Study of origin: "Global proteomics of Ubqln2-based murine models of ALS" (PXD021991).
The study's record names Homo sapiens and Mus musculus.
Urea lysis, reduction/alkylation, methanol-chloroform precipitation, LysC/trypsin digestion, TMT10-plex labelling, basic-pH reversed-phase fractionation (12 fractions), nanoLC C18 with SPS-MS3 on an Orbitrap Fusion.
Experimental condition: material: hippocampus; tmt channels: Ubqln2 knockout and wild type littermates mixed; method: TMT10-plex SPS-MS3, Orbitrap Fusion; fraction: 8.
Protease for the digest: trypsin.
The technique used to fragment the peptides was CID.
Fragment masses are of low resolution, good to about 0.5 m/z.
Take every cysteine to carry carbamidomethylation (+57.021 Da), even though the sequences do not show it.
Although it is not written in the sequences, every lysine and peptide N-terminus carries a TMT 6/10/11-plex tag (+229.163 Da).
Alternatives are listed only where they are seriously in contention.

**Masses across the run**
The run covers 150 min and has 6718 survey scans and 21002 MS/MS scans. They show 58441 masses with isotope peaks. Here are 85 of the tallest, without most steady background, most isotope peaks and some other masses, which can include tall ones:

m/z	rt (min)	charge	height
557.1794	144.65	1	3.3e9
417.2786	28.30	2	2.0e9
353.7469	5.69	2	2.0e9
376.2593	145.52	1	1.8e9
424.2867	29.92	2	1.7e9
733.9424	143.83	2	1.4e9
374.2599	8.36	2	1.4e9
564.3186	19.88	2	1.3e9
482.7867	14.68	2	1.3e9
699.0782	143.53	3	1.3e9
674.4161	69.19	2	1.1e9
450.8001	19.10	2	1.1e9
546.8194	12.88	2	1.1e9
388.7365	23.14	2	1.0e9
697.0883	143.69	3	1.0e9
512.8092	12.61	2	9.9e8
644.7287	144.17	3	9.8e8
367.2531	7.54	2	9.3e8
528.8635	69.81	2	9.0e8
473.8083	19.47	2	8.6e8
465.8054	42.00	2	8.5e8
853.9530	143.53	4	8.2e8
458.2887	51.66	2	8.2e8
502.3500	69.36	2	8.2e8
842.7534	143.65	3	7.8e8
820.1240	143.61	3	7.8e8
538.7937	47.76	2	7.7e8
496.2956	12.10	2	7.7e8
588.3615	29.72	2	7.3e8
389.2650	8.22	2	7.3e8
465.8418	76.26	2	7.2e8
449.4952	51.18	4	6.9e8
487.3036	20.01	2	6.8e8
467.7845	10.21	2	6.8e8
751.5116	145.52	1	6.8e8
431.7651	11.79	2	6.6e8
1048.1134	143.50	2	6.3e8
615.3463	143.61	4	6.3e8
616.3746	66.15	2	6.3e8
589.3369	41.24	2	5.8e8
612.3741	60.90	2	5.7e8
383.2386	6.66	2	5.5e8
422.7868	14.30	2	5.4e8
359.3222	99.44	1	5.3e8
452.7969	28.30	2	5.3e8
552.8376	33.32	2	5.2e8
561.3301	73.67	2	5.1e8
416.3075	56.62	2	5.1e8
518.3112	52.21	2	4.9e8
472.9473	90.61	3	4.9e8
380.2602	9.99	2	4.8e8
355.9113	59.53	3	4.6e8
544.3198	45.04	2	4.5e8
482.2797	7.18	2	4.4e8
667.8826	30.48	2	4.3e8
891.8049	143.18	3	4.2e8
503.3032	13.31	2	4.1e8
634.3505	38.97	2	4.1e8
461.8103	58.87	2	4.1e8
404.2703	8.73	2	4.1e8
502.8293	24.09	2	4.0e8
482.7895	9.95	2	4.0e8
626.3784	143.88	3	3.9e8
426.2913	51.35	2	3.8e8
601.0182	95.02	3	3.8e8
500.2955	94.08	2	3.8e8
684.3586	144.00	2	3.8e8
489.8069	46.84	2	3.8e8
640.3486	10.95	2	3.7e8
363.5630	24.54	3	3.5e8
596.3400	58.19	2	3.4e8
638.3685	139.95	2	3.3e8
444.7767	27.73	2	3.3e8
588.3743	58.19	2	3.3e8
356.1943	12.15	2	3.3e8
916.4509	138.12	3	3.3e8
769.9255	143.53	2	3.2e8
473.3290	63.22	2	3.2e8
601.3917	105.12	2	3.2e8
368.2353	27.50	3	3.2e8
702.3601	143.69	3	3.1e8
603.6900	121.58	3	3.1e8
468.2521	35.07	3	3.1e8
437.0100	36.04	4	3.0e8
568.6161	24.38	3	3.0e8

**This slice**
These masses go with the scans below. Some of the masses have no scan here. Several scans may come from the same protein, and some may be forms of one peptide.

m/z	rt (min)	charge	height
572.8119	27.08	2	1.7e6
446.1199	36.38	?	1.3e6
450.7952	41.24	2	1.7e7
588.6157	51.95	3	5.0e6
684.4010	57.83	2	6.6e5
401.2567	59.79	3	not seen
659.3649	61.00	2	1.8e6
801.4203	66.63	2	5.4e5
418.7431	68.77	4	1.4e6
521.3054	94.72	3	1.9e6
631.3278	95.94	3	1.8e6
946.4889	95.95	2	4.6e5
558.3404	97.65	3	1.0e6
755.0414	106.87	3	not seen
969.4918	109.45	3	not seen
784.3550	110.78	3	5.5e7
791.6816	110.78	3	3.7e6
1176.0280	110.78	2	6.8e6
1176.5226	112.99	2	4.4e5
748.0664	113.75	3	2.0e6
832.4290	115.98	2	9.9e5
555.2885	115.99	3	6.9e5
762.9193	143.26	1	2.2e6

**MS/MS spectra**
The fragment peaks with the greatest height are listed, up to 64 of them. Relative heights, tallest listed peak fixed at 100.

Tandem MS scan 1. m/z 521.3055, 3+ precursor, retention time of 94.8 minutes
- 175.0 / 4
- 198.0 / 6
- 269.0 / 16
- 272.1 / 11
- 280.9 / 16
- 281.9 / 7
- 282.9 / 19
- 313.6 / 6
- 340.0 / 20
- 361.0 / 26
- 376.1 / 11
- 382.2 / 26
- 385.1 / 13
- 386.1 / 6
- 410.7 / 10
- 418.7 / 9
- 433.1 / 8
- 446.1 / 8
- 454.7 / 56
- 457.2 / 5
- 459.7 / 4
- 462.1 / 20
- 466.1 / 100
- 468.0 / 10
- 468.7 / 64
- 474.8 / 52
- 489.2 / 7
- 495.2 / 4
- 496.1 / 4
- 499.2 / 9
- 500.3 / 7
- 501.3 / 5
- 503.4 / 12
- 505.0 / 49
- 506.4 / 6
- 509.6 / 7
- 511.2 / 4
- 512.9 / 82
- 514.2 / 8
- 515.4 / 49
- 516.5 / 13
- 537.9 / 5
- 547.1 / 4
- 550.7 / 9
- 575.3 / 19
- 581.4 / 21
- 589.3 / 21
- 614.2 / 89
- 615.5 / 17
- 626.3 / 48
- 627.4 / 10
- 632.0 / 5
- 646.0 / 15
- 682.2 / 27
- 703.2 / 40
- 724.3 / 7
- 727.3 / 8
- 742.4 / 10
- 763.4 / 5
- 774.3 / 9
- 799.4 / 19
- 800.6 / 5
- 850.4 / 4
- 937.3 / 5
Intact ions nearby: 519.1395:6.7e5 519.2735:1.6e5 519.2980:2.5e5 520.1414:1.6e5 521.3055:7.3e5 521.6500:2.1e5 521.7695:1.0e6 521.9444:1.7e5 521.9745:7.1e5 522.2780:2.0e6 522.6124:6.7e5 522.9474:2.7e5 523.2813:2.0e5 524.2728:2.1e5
Assigned peaks:
| m/z | ion |
|---|---|
| 175.0 | y1 |
| 272.1 | y2 |
| 313.6 | y5++ |
| 382.2 | y6++ |
| 385.1 | y3 |
| 410.7 | y7++ |
| 468.7 | b7++ |
| 474.8 | y8++ |
| 495.2 | y4-H2O |
| 499.2 | b3 |
| 512.9 | y4 |
| 515.4 | prec-H2O+++ |
| 589.3 | b9++ or y10++ |
| 614.2 | b4 |
| 626.3 | y5 |
| 627.4 | y5 isotope |
| 646.0 | b10++ |
| 724.3 | b5-H2O |
| 742.4 | b5 |
| 763.4 | y6 |
| 799.4 | b6 |
Rank 1: GVLDQGHIQLPR, 0.99

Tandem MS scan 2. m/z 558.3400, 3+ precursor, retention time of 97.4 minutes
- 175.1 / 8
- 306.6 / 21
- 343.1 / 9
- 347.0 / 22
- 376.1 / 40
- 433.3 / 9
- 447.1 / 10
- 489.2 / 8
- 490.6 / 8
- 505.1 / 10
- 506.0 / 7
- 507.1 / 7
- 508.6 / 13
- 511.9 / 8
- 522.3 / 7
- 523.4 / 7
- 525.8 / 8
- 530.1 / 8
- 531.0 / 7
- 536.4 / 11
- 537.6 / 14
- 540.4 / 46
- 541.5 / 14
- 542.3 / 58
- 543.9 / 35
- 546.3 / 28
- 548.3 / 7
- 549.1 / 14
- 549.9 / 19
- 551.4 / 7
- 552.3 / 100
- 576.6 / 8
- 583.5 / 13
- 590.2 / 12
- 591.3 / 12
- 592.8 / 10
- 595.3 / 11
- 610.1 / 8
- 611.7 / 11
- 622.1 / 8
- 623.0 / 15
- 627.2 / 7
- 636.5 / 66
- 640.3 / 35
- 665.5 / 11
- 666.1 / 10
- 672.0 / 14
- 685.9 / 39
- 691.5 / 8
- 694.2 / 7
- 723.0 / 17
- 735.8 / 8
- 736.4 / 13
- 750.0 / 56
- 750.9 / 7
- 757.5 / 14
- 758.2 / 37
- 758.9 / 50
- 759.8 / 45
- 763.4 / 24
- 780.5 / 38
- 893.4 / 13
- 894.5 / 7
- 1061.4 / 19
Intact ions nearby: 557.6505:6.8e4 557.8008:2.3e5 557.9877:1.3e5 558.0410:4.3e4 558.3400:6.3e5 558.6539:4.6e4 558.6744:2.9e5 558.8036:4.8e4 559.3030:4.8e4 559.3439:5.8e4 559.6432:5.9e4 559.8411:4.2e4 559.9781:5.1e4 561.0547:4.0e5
Assigned peaks:
| m/z | ion |
|---|---|
| 175.1 | y1 |
| 306.6 | b3++ |
| 343.1 | b1 |
| 447.1 | y8++ or b6++ |
| 522.3 | y10-H2O++ |
| 548.3 | y4-NH3 |
| 552.3 | prec-H2O+++ |
| 595.3 | b3-NH3 |
| 636.5 | b10++ |
| 666.1 | y5 or y12++ |
| 685.9 | b11++ |
| 691.5 | b4-H2O |
| 750.0 | b12++ |
| 780.5 | b5 |
| 893.4 | y8 |
| 894.5 | y8 isotope |
| 1061.4 | y10 |
Rank 1: LLRPALGGTYVQR, 0.99

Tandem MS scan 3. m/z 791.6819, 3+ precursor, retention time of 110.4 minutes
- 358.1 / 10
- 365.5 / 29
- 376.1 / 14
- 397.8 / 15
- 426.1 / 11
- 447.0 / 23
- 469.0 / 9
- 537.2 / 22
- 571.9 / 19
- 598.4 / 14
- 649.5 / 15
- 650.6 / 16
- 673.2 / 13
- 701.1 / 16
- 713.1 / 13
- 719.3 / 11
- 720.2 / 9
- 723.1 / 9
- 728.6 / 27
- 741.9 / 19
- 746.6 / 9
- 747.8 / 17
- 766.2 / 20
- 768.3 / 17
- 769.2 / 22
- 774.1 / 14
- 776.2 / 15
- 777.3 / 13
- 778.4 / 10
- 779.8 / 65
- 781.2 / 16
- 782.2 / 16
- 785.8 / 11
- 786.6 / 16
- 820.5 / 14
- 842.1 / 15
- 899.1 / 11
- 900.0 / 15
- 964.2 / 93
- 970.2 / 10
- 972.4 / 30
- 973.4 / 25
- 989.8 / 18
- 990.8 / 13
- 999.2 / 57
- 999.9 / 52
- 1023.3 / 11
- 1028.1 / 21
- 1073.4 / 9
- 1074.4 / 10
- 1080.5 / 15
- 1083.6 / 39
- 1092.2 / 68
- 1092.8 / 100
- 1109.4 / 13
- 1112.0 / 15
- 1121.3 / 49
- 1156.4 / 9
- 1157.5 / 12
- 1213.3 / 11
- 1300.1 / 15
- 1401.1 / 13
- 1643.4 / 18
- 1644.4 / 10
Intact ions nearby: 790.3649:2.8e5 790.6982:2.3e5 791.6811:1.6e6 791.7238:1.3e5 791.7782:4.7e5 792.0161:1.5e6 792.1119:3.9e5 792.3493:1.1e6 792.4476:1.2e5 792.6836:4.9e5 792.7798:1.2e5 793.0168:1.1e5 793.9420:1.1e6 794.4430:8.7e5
Assigned peaks:
| m/z | ion |
|---|---|
| 358.1 | y4-H2O |
| 376.1 | y4 |
| 447.0 | y5 |
| 673.2 | b4 |
| 766.2 | b11++ |
| 768.3 | b5-H2O |
| 785.8 | prec-H2O+++ |
| 842.1 | y8 |
| 964.2 | b14++ |
| 970.2 | y9 |
| 972.4 | b6 |
| 999.2 | b15++ |
| 1028.1 | b16++ |
| 1073.4 | b7 |
| 1083.6 | b17-H2O++ |
| 1092.8 | b17++ |
| 1112.0 | b18-H2O++ |
| 1121.3 | b18++ |
| 1213.3 | y11 |
Rank 1: DNLTLWTSDQQDEEAGEGN + a sodium ion in place of a proton (+21.982 Da) (site open), 0.90

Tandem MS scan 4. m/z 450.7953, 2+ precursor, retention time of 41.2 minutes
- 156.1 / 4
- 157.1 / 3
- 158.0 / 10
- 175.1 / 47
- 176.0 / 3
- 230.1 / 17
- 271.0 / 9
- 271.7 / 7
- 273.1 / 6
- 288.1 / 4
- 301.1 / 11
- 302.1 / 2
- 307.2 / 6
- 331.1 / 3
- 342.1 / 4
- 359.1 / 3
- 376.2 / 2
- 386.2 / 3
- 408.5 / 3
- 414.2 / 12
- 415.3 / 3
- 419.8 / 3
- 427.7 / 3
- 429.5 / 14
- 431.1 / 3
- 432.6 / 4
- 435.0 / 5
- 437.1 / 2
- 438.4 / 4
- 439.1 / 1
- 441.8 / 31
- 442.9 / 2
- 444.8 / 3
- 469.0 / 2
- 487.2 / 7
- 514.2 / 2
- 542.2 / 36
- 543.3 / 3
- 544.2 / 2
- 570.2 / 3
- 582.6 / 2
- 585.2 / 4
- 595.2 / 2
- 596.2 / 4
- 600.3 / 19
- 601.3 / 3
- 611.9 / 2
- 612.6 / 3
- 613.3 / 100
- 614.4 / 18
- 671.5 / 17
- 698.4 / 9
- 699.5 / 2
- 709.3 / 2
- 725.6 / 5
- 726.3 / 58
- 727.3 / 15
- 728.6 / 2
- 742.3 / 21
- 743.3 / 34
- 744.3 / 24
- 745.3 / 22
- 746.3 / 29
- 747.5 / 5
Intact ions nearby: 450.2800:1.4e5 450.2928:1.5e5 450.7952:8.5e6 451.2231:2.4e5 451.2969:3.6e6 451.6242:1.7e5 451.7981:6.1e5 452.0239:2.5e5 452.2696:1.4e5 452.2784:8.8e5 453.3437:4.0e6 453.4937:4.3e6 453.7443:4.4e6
Assigned peaks:
| m/z | ion |
|---|---|
| 158.0 | y1-NH3 |
| 175.1 | y1 |
| 273.1 | a1 |
| 288.1 | y2 |
| 301.1 | b1 |
| 342.1 | y3-NH3 |
| 386.2 | a2 |
| 414.2 | b2 |
| 415.3 | b2 isotope |
| 441.8 | prec-H2O++ |
| 487.2 | y5 |
| 542.2 | b4 |
| 543.3 | b4 isotope |
| 600.3 | y6 |
| 601.3 | y6 isotope |
| 613.3 | b5 |
| 614.4 | b5 isotope |
| 698.4 | a6 |
| 726.3 | b6 |
| 727.3 | b6 isotope |
Rank 1: AIGAALR, 0.90

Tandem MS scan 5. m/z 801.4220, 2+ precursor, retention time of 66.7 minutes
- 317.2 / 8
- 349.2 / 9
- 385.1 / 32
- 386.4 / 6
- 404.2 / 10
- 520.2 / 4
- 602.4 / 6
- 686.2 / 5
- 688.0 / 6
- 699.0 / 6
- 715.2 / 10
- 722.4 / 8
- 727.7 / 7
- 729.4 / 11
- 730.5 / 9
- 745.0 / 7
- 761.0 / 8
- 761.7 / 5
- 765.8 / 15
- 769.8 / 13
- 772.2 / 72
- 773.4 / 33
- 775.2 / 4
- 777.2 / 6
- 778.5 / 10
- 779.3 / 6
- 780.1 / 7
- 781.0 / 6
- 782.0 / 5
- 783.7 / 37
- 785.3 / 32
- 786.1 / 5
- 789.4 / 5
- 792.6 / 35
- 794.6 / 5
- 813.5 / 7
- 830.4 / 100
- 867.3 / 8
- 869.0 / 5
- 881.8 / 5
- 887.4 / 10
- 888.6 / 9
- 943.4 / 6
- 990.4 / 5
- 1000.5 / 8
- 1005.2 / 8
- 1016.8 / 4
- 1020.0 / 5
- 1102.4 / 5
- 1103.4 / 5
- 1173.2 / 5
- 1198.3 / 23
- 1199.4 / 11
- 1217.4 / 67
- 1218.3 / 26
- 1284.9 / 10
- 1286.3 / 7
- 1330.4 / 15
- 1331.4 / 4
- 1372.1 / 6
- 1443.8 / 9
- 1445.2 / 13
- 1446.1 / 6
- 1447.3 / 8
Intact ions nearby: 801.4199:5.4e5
Assigned peaks:
| m/z | ion |
|---|---|
| 317.2 | b1 |
| 385.1 | y3 |
| 404.2 | b2 |
| 602.4 | b4 |
| 715.2 | b5 |
| 772.2 | y7 |
| 773.4 | y7 isotope |
| 792.6 | prec-H2O++ |
| 830.4 | b6 |
| 887.4 | y8 |
| 1000.5 | y9 |
| 1102.4 | b9 |
| 1198.3 | y11 |
| 1217.4 | b10 |
| 1218.3 | b10 isotope |
| 1330.4 | b11 |
| 1331.4 | b11 isotope |
Rank 1: SSPTLDSANDLPR, 0.99

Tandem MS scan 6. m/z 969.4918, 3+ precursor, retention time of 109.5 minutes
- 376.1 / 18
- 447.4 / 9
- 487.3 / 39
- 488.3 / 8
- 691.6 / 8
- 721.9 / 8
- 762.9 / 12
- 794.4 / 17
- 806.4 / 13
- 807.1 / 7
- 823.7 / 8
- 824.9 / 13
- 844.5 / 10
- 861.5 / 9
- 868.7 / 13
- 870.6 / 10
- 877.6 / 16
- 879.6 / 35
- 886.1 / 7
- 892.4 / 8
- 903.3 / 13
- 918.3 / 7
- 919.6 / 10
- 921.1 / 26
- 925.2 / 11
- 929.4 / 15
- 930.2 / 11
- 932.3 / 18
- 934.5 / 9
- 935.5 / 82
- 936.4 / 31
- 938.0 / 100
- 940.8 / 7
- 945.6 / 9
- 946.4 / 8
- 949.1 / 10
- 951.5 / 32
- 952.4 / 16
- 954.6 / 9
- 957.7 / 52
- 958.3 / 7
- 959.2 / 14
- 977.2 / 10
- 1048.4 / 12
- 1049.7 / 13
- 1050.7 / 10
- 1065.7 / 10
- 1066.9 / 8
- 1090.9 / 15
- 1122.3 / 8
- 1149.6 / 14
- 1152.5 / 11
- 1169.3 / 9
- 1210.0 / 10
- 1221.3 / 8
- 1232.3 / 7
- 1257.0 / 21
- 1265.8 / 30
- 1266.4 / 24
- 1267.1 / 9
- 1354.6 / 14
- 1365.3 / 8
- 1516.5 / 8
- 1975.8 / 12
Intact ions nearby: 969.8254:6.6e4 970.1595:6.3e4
Assigned peaks:
| m/z | ion |
|---|---|
| 376.1 | y1 |
| 487.3 | b3 |
| 488.3 | b3 isotope |
| 762.9 | b14-H2O++ |
| 806.4 | y5 |
| 870.6 | b16-H2O++ |
| 879.6 | b16++ |
| 918.3 | y6-NH3 |
| 921.1 | b17-H2O++ or y15++ |
| 935.5 | y6 |
| 936.4 | y6 isotope |
| 1048.4 | y7 |
| 1065.7 | b9 |
| 1066.9 | b9 isotope |
| 1149.6 | y8 |
| 1152.5 | b10 |
| 1257.0 | b23-H2O++ |
| 1266.4 | b23++ |
| 1267.1 | y22++ |
| 1354.6 | b12 |
Rank 1: GSLPPAALESSDSTNTTIEDEDAK, 0.99

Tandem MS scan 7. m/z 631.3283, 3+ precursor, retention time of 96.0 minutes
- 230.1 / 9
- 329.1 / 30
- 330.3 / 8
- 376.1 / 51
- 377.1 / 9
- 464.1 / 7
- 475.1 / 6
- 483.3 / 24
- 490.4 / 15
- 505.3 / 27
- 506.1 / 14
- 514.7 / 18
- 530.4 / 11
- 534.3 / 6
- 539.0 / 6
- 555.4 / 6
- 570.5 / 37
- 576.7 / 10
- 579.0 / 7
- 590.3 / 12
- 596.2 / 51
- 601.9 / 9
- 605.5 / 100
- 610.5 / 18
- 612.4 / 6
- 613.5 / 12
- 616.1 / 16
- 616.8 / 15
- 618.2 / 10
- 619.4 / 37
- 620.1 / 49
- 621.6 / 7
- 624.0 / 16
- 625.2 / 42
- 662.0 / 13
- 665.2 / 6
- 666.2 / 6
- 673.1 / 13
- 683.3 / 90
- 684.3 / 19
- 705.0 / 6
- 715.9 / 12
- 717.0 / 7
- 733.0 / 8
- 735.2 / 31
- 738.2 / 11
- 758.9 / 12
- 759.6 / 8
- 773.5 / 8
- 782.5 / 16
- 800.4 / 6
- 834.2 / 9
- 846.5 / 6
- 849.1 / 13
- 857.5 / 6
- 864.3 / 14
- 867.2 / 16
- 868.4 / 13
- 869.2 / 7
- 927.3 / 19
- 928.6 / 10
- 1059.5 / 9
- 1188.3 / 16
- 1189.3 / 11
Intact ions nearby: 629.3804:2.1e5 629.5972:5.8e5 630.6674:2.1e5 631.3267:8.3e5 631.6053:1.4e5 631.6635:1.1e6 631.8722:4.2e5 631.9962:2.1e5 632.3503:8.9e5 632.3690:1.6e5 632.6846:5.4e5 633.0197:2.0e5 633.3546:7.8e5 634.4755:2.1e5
Assigned peaks:
| m/z | ion |
|---|---|
| 329.1 | b1 |
| 376.1 | y1 |
| 377.1 | y1 isotope |
| 464.1 | b7++ |
| 483.3 | y6++ |
| 505.3 | y2 |
| 514.7 | b8++ |
| 570.5 | b9-H2O++ |
| 579.0 | b9++ |
| 596.2 | y8-H2O++ |
| 605.5 | y8++ |
| 612.4 | b4 |
| 620.1 | y3 |
| 625.2 | prec-H2O+++ |
| 665.2 | b5-H2O |
| 683.3 | b5 |
| 684.3 | b5 isotope |
| 735.2 | y4 |
| 758.9 | b12++ |
| 782.5 | y12++ |
| 864.3 | y5 |
| 927.3 | b7 |
Rank 1: VPEGAPFTEDDEK, 0.99

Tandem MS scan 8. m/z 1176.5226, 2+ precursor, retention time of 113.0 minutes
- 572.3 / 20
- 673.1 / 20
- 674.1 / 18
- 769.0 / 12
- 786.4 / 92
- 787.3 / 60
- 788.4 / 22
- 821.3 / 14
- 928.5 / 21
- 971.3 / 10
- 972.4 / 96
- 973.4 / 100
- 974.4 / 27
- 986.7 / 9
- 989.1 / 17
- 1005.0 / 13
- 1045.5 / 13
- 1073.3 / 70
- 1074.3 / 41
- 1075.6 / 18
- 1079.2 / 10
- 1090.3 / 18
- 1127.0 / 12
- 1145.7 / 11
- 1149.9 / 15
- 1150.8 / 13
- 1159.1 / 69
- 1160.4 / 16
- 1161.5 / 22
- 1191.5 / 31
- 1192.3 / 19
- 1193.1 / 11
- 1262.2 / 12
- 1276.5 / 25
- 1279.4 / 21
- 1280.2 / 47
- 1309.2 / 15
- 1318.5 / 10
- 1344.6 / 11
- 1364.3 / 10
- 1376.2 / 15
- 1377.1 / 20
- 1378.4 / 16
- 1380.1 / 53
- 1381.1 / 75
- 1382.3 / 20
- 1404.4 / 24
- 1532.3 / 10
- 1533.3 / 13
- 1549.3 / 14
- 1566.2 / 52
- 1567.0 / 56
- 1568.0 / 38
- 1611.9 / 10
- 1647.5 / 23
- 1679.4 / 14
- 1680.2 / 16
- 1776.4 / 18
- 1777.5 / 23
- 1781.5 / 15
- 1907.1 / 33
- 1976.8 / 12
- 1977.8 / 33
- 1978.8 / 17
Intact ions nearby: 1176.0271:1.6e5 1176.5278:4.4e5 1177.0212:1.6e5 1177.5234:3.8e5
Compared with scan 3, the neutral mass is about 20.99 Da lighter. The peaks in common include that scan's b4, b6 and b7.
Assigned peaks:
| m/z | ion |
|---|---|
| 572.3 | b3 |
| 673.1 | b4 |
| 786.4 | b5 |
| 787.3 | b5 isotope |
| 972.4 | b6 |
| 1073.3 | b7 |
| 1074.3 | b7 isotope |
| 1160.4 | b8 |
| 1262.2 | y12-NH3 |
| 1279.4 | y12 |
| 1380.1 | y13 |
| 1404.4 | b10 |
| 1532.3 | b11 |
| 1549.3 | y14-NH3 |
| 1566.2 | y14 |
| 1647.5 | b12 |
| 1679.4 | y15 |
| 1976.8 | b15 |
Rank 1: DNLTLWTSDQ[Deamidated]QDEEAGEGN, 0.60; alternatively DNLTLWTSDQQ[Deamidated]DEEAGEGN, 0.15
The site of the modification is ambiguous.

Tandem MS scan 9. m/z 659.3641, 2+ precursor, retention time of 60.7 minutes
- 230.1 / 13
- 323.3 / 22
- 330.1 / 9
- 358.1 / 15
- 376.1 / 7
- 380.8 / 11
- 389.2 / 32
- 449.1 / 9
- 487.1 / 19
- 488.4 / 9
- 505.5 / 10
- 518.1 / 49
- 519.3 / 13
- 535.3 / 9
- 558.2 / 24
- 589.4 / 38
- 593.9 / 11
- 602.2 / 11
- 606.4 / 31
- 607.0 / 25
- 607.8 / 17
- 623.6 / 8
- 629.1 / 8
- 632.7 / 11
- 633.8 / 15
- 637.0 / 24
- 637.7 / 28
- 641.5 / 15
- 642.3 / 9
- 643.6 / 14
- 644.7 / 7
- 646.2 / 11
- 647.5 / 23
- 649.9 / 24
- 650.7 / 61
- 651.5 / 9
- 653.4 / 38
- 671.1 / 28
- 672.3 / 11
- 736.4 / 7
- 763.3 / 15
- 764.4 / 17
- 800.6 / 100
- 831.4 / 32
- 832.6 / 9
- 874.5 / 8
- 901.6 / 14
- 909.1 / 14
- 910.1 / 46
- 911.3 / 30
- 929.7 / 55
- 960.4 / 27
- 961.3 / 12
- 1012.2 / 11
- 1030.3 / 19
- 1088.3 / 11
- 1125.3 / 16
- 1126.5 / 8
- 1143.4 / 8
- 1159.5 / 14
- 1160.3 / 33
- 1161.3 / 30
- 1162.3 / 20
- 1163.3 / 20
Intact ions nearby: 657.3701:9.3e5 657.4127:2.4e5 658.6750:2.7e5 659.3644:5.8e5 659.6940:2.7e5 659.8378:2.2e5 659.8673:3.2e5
Assigned peaks:
| m/z | ion |
|---|---|
| 330.1 | a1 |
| 358.1 | b1 |
| 380.8 | y6++ |
| 389.2 | y3 |
| 487.1 | b2 |
| 518.1 | y4 |
| 519.3 | y4 isotope |
| 558.2 | b3 |
| 629.1 | y5-H2O |
| 650.7 | prec-H2O++ |
| 831.4 | y7 |
| 832.6 | y7 isotope |
| 960.4 | y8 |
| 961.3 | y8 isotope |
| 1030.3 | b7 |
| 1143.4 | b8 |
Rank 1: QEALEETLR, 0.99

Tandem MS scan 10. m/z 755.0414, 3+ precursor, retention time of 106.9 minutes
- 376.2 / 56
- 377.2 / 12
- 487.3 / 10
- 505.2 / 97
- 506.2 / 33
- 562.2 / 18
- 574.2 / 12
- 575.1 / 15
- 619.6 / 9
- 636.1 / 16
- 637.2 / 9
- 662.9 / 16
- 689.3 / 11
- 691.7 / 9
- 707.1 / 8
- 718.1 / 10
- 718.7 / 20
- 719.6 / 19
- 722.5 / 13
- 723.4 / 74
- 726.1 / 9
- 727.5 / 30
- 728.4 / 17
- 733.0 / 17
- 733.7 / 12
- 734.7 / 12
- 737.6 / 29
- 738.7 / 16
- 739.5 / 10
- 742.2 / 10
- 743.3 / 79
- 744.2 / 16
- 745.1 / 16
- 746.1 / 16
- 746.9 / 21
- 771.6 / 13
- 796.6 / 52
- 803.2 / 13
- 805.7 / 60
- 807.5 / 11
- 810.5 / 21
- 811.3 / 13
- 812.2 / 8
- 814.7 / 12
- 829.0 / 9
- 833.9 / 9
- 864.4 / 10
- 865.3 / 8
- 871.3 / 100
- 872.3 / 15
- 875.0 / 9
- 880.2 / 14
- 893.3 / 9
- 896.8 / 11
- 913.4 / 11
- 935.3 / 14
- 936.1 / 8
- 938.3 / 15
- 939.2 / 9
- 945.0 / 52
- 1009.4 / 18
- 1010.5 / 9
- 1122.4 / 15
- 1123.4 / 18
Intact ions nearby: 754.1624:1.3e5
Assigned peaks:
| m/z | ion |
|---|---|
| 376.2 | y1 |
| 377.2 | y1 isotope |
| 505.2 | y2 |
| 506.2 | y2 isotope |
| 662.9 | b10++ |
| 723.4 | y4 |
| 727.5 | b11++ |
| 745.1 | y11++ |
| 805.7 | b13-H2O++ |
| 810.5 | y5 |
| 938.3 | b6 |
| 1009.4 | b7 |
| 1010.5 | b7 isotope |
| 1122.4 | b8 |
Rank 1: ISEDTYALDSESSMEK, 0.99

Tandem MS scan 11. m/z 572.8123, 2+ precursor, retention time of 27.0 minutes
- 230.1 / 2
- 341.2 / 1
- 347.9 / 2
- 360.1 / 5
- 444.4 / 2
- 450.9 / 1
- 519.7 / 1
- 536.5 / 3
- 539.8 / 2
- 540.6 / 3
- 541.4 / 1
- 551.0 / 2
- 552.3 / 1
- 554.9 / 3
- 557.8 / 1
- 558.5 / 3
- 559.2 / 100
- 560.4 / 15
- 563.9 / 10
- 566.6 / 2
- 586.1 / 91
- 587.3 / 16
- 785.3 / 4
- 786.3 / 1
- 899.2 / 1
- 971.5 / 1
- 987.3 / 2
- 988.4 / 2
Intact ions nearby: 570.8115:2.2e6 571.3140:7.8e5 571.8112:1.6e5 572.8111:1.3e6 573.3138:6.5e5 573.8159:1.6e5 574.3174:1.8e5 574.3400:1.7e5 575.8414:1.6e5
Assigned peaks:
| m/z | ion |
|---|---|
| 360.1 | y3 |
| 559.2 | b3 |
| 560.4 | b3 isotope |
| 563.9 | prec-H2O++ |
| 586.1 | y5 |
| 587.3 | y5 isotope |
| 785.3 | b5 |
| 786.3 | b5 isotope |
Rank 1: TLDPENAR, 0.95

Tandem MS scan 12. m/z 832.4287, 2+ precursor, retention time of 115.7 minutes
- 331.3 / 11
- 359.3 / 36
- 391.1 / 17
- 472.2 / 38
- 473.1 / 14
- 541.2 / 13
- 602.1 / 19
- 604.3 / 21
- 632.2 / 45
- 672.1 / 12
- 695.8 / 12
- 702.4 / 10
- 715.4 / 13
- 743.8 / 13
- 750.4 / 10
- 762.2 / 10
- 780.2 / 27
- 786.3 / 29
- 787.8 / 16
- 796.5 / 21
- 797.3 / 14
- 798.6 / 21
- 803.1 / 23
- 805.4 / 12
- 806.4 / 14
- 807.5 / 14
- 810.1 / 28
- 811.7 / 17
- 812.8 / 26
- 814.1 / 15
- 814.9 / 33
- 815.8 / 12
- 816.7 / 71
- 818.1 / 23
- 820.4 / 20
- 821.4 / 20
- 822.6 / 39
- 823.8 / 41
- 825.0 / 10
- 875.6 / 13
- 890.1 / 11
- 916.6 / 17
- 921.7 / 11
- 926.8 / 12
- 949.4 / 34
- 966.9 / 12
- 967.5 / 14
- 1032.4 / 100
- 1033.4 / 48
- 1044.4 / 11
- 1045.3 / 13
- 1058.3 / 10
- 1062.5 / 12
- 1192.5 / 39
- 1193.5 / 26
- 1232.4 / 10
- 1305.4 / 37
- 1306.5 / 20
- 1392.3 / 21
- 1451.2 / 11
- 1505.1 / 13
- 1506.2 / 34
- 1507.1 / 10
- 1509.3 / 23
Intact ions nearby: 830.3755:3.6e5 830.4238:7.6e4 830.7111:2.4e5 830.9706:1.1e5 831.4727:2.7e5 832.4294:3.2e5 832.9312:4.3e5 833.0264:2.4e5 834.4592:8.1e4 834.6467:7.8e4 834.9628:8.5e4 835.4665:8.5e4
Assigned peaks:
| m/z | ion |
|---|---|
| 359.3 | b1 |
| 472.2 | b2 |
| 473.1 | b2 isotope |
| 602.1 | y5 |
| 604.3 | a3 |
| 632.2 | b3 |
| 715.4 | y6 |
| 786.3 | b5 |
| 823.8 | prec-H2O++ |
| 949.4 | b6 |
| 1032.4 | y9 |
| 1033.4 | y9 isotope |
| 1044.4 | b7-H2O |
| 1062.5 | b7 |
| 1192.5 | y10 |
| 1193.5 | y10 isotope |
| 1232.4 | b9 |
| 1305.4 | y11 |
| 1306.5 | y11 isotope |
Rank 1: ELCPGYIGLCPR, 0.99

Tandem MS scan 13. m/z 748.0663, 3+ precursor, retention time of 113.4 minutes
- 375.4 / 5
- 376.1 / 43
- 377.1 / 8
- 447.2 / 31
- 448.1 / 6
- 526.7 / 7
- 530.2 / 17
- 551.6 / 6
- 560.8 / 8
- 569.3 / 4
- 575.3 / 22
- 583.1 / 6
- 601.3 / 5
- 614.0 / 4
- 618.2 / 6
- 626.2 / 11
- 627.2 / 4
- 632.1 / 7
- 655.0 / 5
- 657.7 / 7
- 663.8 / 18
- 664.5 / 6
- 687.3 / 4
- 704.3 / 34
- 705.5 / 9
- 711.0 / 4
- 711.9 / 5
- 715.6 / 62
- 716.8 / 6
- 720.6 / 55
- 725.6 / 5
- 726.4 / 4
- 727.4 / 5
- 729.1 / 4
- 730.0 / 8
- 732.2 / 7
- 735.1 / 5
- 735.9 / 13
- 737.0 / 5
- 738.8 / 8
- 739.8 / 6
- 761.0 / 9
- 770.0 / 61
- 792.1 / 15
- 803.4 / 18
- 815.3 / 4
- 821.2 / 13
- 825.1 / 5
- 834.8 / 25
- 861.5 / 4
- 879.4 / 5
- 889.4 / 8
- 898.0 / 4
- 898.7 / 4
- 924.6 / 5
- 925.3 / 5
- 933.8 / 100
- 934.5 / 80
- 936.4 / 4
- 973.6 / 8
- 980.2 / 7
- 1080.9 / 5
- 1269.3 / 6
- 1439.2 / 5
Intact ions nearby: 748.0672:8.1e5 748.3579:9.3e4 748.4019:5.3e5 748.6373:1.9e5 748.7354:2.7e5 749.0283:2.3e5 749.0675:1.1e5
Assigned peaks:
| m/z | ion |
|---|---|
| 376.1 | y1 |
| 377.1 | y1 isotope |
| 447.2 | y2 |
| 448.1 | y2 isotope |
| 560.8 | b10-H2O++ |
| 575.3 | y3 |
| 626.2 | b11-H2O++ |
| 663.8 | b12++ |
| 687.3 | y4-NH3 |
| 704.3 | y4 |
| 720.6 | b13++ |
| 761.0 | b14-H2O++ |
| 770.0 | b14++ |
| 803.4 | y5 |
| 834.8 | b15++ |
| 879.4 | b7 |
| 889.4 | b16-H2O++ |
| 933.8 | b17++ |
| 936.4 | b8 |
| 973.6 | y7 |
Rank 1: TMSTAASGTTMGLVEQAK, 0.99

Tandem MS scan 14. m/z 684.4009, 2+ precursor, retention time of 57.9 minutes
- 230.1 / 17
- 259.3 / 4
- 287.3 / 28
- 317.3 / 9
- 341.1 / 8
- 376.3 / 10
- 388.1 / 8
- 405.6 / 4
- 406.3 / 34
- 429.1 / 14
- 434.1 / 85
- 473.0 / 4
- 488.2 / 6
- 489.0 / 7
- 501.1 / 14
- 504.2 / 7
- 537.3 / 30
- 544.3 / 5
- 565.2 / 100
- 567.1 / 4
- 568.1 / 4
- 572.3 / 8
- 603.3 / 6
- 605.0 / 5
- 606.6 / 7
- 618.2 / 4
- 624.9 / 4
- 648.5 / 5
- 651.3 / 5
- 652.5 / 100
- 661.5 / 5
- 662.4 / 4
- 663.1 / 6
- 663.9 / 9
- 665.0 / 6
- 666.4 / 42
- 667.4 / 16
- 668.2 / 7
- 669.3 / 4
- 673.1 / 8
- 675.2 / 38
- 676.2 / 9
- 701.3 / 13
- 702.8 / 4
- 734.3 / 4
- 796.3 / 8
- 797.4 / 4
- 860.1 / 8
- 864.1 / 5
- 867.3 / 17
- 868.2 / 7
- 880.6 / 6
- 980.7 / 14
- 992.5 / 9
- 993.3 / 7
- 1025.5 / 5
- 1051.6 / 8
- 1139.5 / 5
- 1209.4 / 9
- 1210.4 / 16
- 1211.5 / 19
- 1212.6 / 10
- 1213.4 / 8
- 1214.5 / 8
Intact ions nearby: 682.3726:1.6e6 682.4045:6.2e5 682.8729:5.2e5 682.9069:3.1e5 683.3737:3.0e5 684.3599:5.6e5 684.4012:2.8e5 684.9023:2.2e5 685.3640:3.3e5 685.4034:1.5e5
Assigned peaks:
| m/z | ion |
|---|---|
| 317.3 | b1 |
| 376.3 | y1 |
| 388.1 | b2 |
| 434.1 | y5++ |
| 501.1 | b3 |
| 504.2 | y2 |
| 544.3 | a4 |
| 572.3 | b4 |
| 675.2 | prec-H2O++ |
| 701.3 | b5 |
| 796.3 | y4 |
| 797.4 | y4 isotope |
| 867.3 | y5 |
| 868.2 | y5 isotope |
| 980.7 | y6 |
| 992.5 | b7 |
| 993.3 | b7 isotope |
| 1051.6 | y7 |
Rank 1: SALAEYQK, 0.99

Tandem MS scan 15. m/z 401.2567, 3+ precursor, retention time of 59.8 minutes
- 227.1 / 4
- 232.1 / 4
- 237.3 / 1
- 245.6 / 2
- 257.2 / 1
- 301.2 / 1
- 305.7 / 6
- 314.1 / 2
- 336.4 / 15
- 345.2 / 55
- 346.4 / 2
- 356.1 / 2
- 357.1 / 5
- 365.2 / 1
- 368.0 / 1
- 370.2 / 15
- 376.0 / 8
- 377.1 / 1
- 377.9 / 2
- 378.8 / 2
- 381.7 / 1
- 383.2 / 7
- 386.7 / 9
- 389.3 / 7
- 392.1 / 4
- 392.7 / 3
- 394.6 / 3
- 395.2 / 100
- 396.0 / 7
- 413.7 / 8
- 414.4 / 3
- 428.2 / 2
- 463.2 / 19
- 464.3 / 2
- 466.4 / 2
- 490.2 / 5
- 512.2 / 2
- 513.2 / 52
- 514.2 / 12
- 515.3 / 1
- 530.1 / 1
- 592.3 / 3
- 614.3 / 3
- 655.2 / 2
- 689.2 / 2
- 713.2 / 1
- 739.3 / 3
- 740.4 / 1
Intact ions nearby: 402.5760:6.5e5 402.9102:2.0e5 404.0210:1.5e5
Assigned peaks:
| m/z | ion |
|---|---|
| 305.7 | b4++ |
| 336.4 | y4-H2O++ |
| 345.2 | y4++ |
| 370.2 | b5++ |
| 376.0 | y1 |
| 377.1 | y1 isotope |
| 394.6 | y5++ |
| 413.7 | b6++ |
| 463.2 | y2 |
| 464.3 | y2 isotope |
| 513.2 | b3 |
| 514.2 | b3 isotope |
| 739.3 | b5 |
| 740.4 | b5 isotope |
Rank 1: AIVPESK, 0.98

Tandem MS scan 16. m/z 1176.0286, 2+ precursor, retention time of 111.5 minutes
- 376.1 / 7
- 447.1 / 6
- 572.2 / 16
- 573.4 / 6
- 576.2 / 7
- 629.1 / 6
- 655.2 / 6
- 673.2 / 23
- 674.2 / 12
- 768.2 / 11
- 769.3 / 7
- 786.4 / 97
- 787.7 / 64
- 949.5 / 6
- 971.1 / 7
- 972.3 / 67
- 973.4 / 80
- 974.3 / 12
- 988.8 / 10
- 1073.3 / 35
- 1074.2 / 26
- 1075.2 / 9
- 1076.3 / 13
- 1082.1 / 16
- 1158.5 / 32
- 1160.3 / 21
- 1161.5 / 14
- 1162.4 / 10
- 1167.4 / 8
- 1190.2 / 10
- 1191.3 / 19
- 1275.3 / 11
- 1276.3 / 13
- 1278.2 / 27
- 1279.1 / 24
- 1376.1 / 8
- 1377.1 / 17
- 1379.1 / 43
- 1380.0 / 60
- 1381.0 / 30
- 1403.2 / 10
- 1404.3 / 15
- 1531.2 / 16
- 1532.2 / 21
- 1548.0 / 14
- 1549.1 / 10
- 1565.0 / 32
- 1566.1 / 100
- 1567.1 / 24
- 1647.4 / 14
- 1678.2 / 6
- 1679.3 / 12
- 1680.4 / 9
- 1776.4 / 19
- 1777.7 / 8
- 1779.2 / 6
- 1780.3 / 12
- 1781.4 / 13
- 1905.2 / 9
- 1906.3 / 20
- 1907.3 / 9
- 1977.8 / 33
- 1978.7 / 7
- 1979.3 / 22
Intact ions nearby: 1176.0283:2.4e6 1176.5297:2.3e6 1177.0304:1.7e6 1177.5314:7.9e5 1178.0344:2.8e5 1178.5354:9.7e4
Against scan 3, this peptide measures about 21.98 Da lighter. The peaks in common include scan 3's b4, b6, b7, y4 and y5. Shifted by that mass: that scan's y11 to 1191.3.
Assigned peaks:
| m/z | ion |
|---|---|
| 376.1 | y4 |
| 447.1 | y5 |
| 572.2 | b3 |
| 573.4 | b3 isotope |
| 576.2 | y6 |
| 655.2 | b4-H2O |
| 673.2 | b4 |
| 674.2 | b4 isotope |
| 768.2 | b5-H2O |
| 786.4 | b5 |
| 972.3 | b6 |
| 1073.3 | b7 |
| 1074.2 | b7 isotope |
| 1076.3 | y10 |
| 1160.3 | b8 |
| 1191.3 | y11 |
| 1275.3 | b9 |
| 1278.2 | y12 |
| 1279.1 | y12 isotope |
| 1379.1 | y13 |
Rank 1: DNLTLWTSDQQDEEAGEGN, 0.99

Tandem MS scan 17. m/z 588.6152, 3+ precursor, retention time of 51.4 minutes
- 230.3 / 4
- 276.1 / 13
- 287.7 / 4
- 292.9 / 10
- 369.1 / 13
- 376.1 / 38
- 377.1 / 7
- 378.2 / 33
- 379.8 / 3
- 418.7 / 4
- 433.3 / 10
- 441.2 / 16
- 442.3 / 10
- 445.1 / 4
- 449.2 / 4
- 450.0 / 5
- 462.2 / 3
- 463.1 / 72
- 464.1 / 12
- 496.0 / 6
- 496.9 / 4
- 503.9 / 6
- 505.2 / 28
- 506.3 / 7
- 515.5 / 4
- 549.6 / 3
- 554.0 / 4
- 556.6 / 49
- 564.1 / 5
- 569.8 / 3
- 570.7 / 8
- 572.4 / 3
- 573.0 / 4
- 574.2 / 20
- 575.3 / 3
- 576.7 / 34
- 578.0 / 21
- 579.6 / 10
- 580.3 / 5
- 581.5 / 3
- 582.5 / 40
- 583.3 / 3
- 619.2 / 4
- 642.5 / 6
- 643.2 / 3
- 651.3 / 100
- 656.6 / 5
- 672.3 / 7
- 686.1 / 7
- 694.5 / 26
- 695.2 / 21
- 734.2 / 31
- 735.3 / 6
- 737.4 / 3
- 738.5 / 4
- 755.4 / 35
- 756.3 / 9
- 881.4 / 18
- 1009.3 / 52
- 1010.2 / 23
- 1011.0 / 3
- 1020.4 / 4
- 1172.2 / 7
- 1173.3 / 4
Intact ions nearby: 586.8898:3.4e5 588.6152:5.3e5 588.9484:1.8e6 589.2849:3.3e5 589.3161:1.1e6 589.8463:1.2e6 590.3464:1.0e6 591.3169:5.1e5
Assigned peaks:
| m/z | ion |
|---|---|
| 376.1 | y1 |
| 377.1 | y1 isotope |
| 378.2 | y4++ |
| 433.3 | y5-H2O++ |
| 441.2 | b5++ |
| 445.1 | y2-H2O |
| 463.1 | y2 |
| 464.1 | y2 isotope |
| 505.2 | b6++ |
| 574.2 | y3-H2O |
| 578.0 | b7-H2O++ |
| 582.5 | prec-H2O+++ |
| 619.2 | b3 |
| 651.3 | b8++ |
| 694.5 | b9++ |
| 734.2 | b4 |
| 735.3 | b4 isotope |
| 755.4 | y4 |
| 756.3 | y4 isotope |
| 881.4 | b5 |
| 1009.3 | b6 |
| 1010.2 | b6 isotope |
Rank 1: NCN[Deamidated]DFQYESK, 0.80; alternatively N[Deamidated]CNDFQYESK, 0.20
The site of the modification is ambiguous.

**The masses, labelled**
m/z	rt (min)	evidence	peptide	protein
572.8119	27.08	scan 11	TLDPENAR	Grm8
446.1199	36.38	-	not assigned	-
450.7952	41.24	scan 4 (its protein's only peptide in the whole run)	AIGAALR	Wnt10b (rests on one peptide)
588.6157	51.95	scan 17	NCN[Deamidated]DFQYESK (site uncertain)	Ywhah
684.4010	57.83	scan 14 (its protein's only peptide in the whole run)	SALAEYQK	Rps19bp1 (rests on one peptide)
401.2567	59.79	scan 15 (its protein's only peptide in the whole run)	AIVPESK	Plpp3 (rests on one peptide)
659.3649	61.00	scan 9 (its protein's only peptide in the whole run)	QEALEETLR	Frmd4a (rests on one peptide)
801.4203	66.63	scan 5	SSPTLDSANDLPR	Pikfyve
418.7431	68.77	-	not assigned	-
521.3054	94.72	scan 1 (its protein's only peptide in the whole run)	GVLDQGHIQLPR	Tnrc6c (rests on one peptide)
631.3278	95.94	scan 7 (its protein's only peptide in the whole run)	VPEGAPFTEDDEK	Pde11a (rests on one peptide)
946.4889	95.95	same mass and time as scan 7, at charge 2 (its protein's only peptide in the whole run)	VPEGAPFTEDDEK	Pde11a (rests on one peptide)
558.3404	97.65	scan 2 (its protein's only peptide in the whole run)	LLRPALGGTYVQR	Ntng2 (rests on one peptide)
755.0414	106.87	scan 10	ISEDTYALDSESSMEK	Pes1
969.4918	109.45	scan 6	GSLPPAALESSDSTNTTIEDEDAK	a variant or close relative of Camk2b
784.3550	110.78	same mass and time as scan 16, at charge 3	DNLTLWTSDQQDEEAGEGN	Ywhah
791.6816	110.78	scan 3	DNLTLWTSDQQDEEAGEGN and a sodium ion in place of a proton (+21.982 Da), position not fixed by the fragments	Ywhah
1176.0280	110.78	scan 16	DNLTLWTSDQQDEEAGEGN	Ywhah
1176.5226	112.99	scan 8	DNLTLWTSDQ[Deamidated]QDEEAGEGN (uncertain)	Ywhah, if the peptide is right
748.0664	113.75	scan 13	TMSTAASGTTMGLVEQAK	Camk2b
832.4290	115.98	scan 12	ELCPGYIGLCPR	Grm8
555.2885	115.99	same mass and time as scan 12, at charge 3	ELCPGYIGLCPR	Grm8
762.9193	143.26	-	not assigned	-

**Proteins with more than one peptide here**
- Scans 3, 16 and 17: 2 peptides of 14-3-3 protein eta (Ywhah, P68510). These scans cover residues 111-120 and 228-246 of its 246 residues. Scan 8 may belong here too.
- Scans 6 and 13: 2 peptides of Calcium/calmodulin-dependent protein kinase type II subunit beta (Camk2b, P28652) or of its close relatives.
- Scans 11 and 12: 2 peptides of Metabotropic glutamate receptor 8 (Grm8, P47743). These scans cover residues 422-433 and 730-737 of its 908 residues.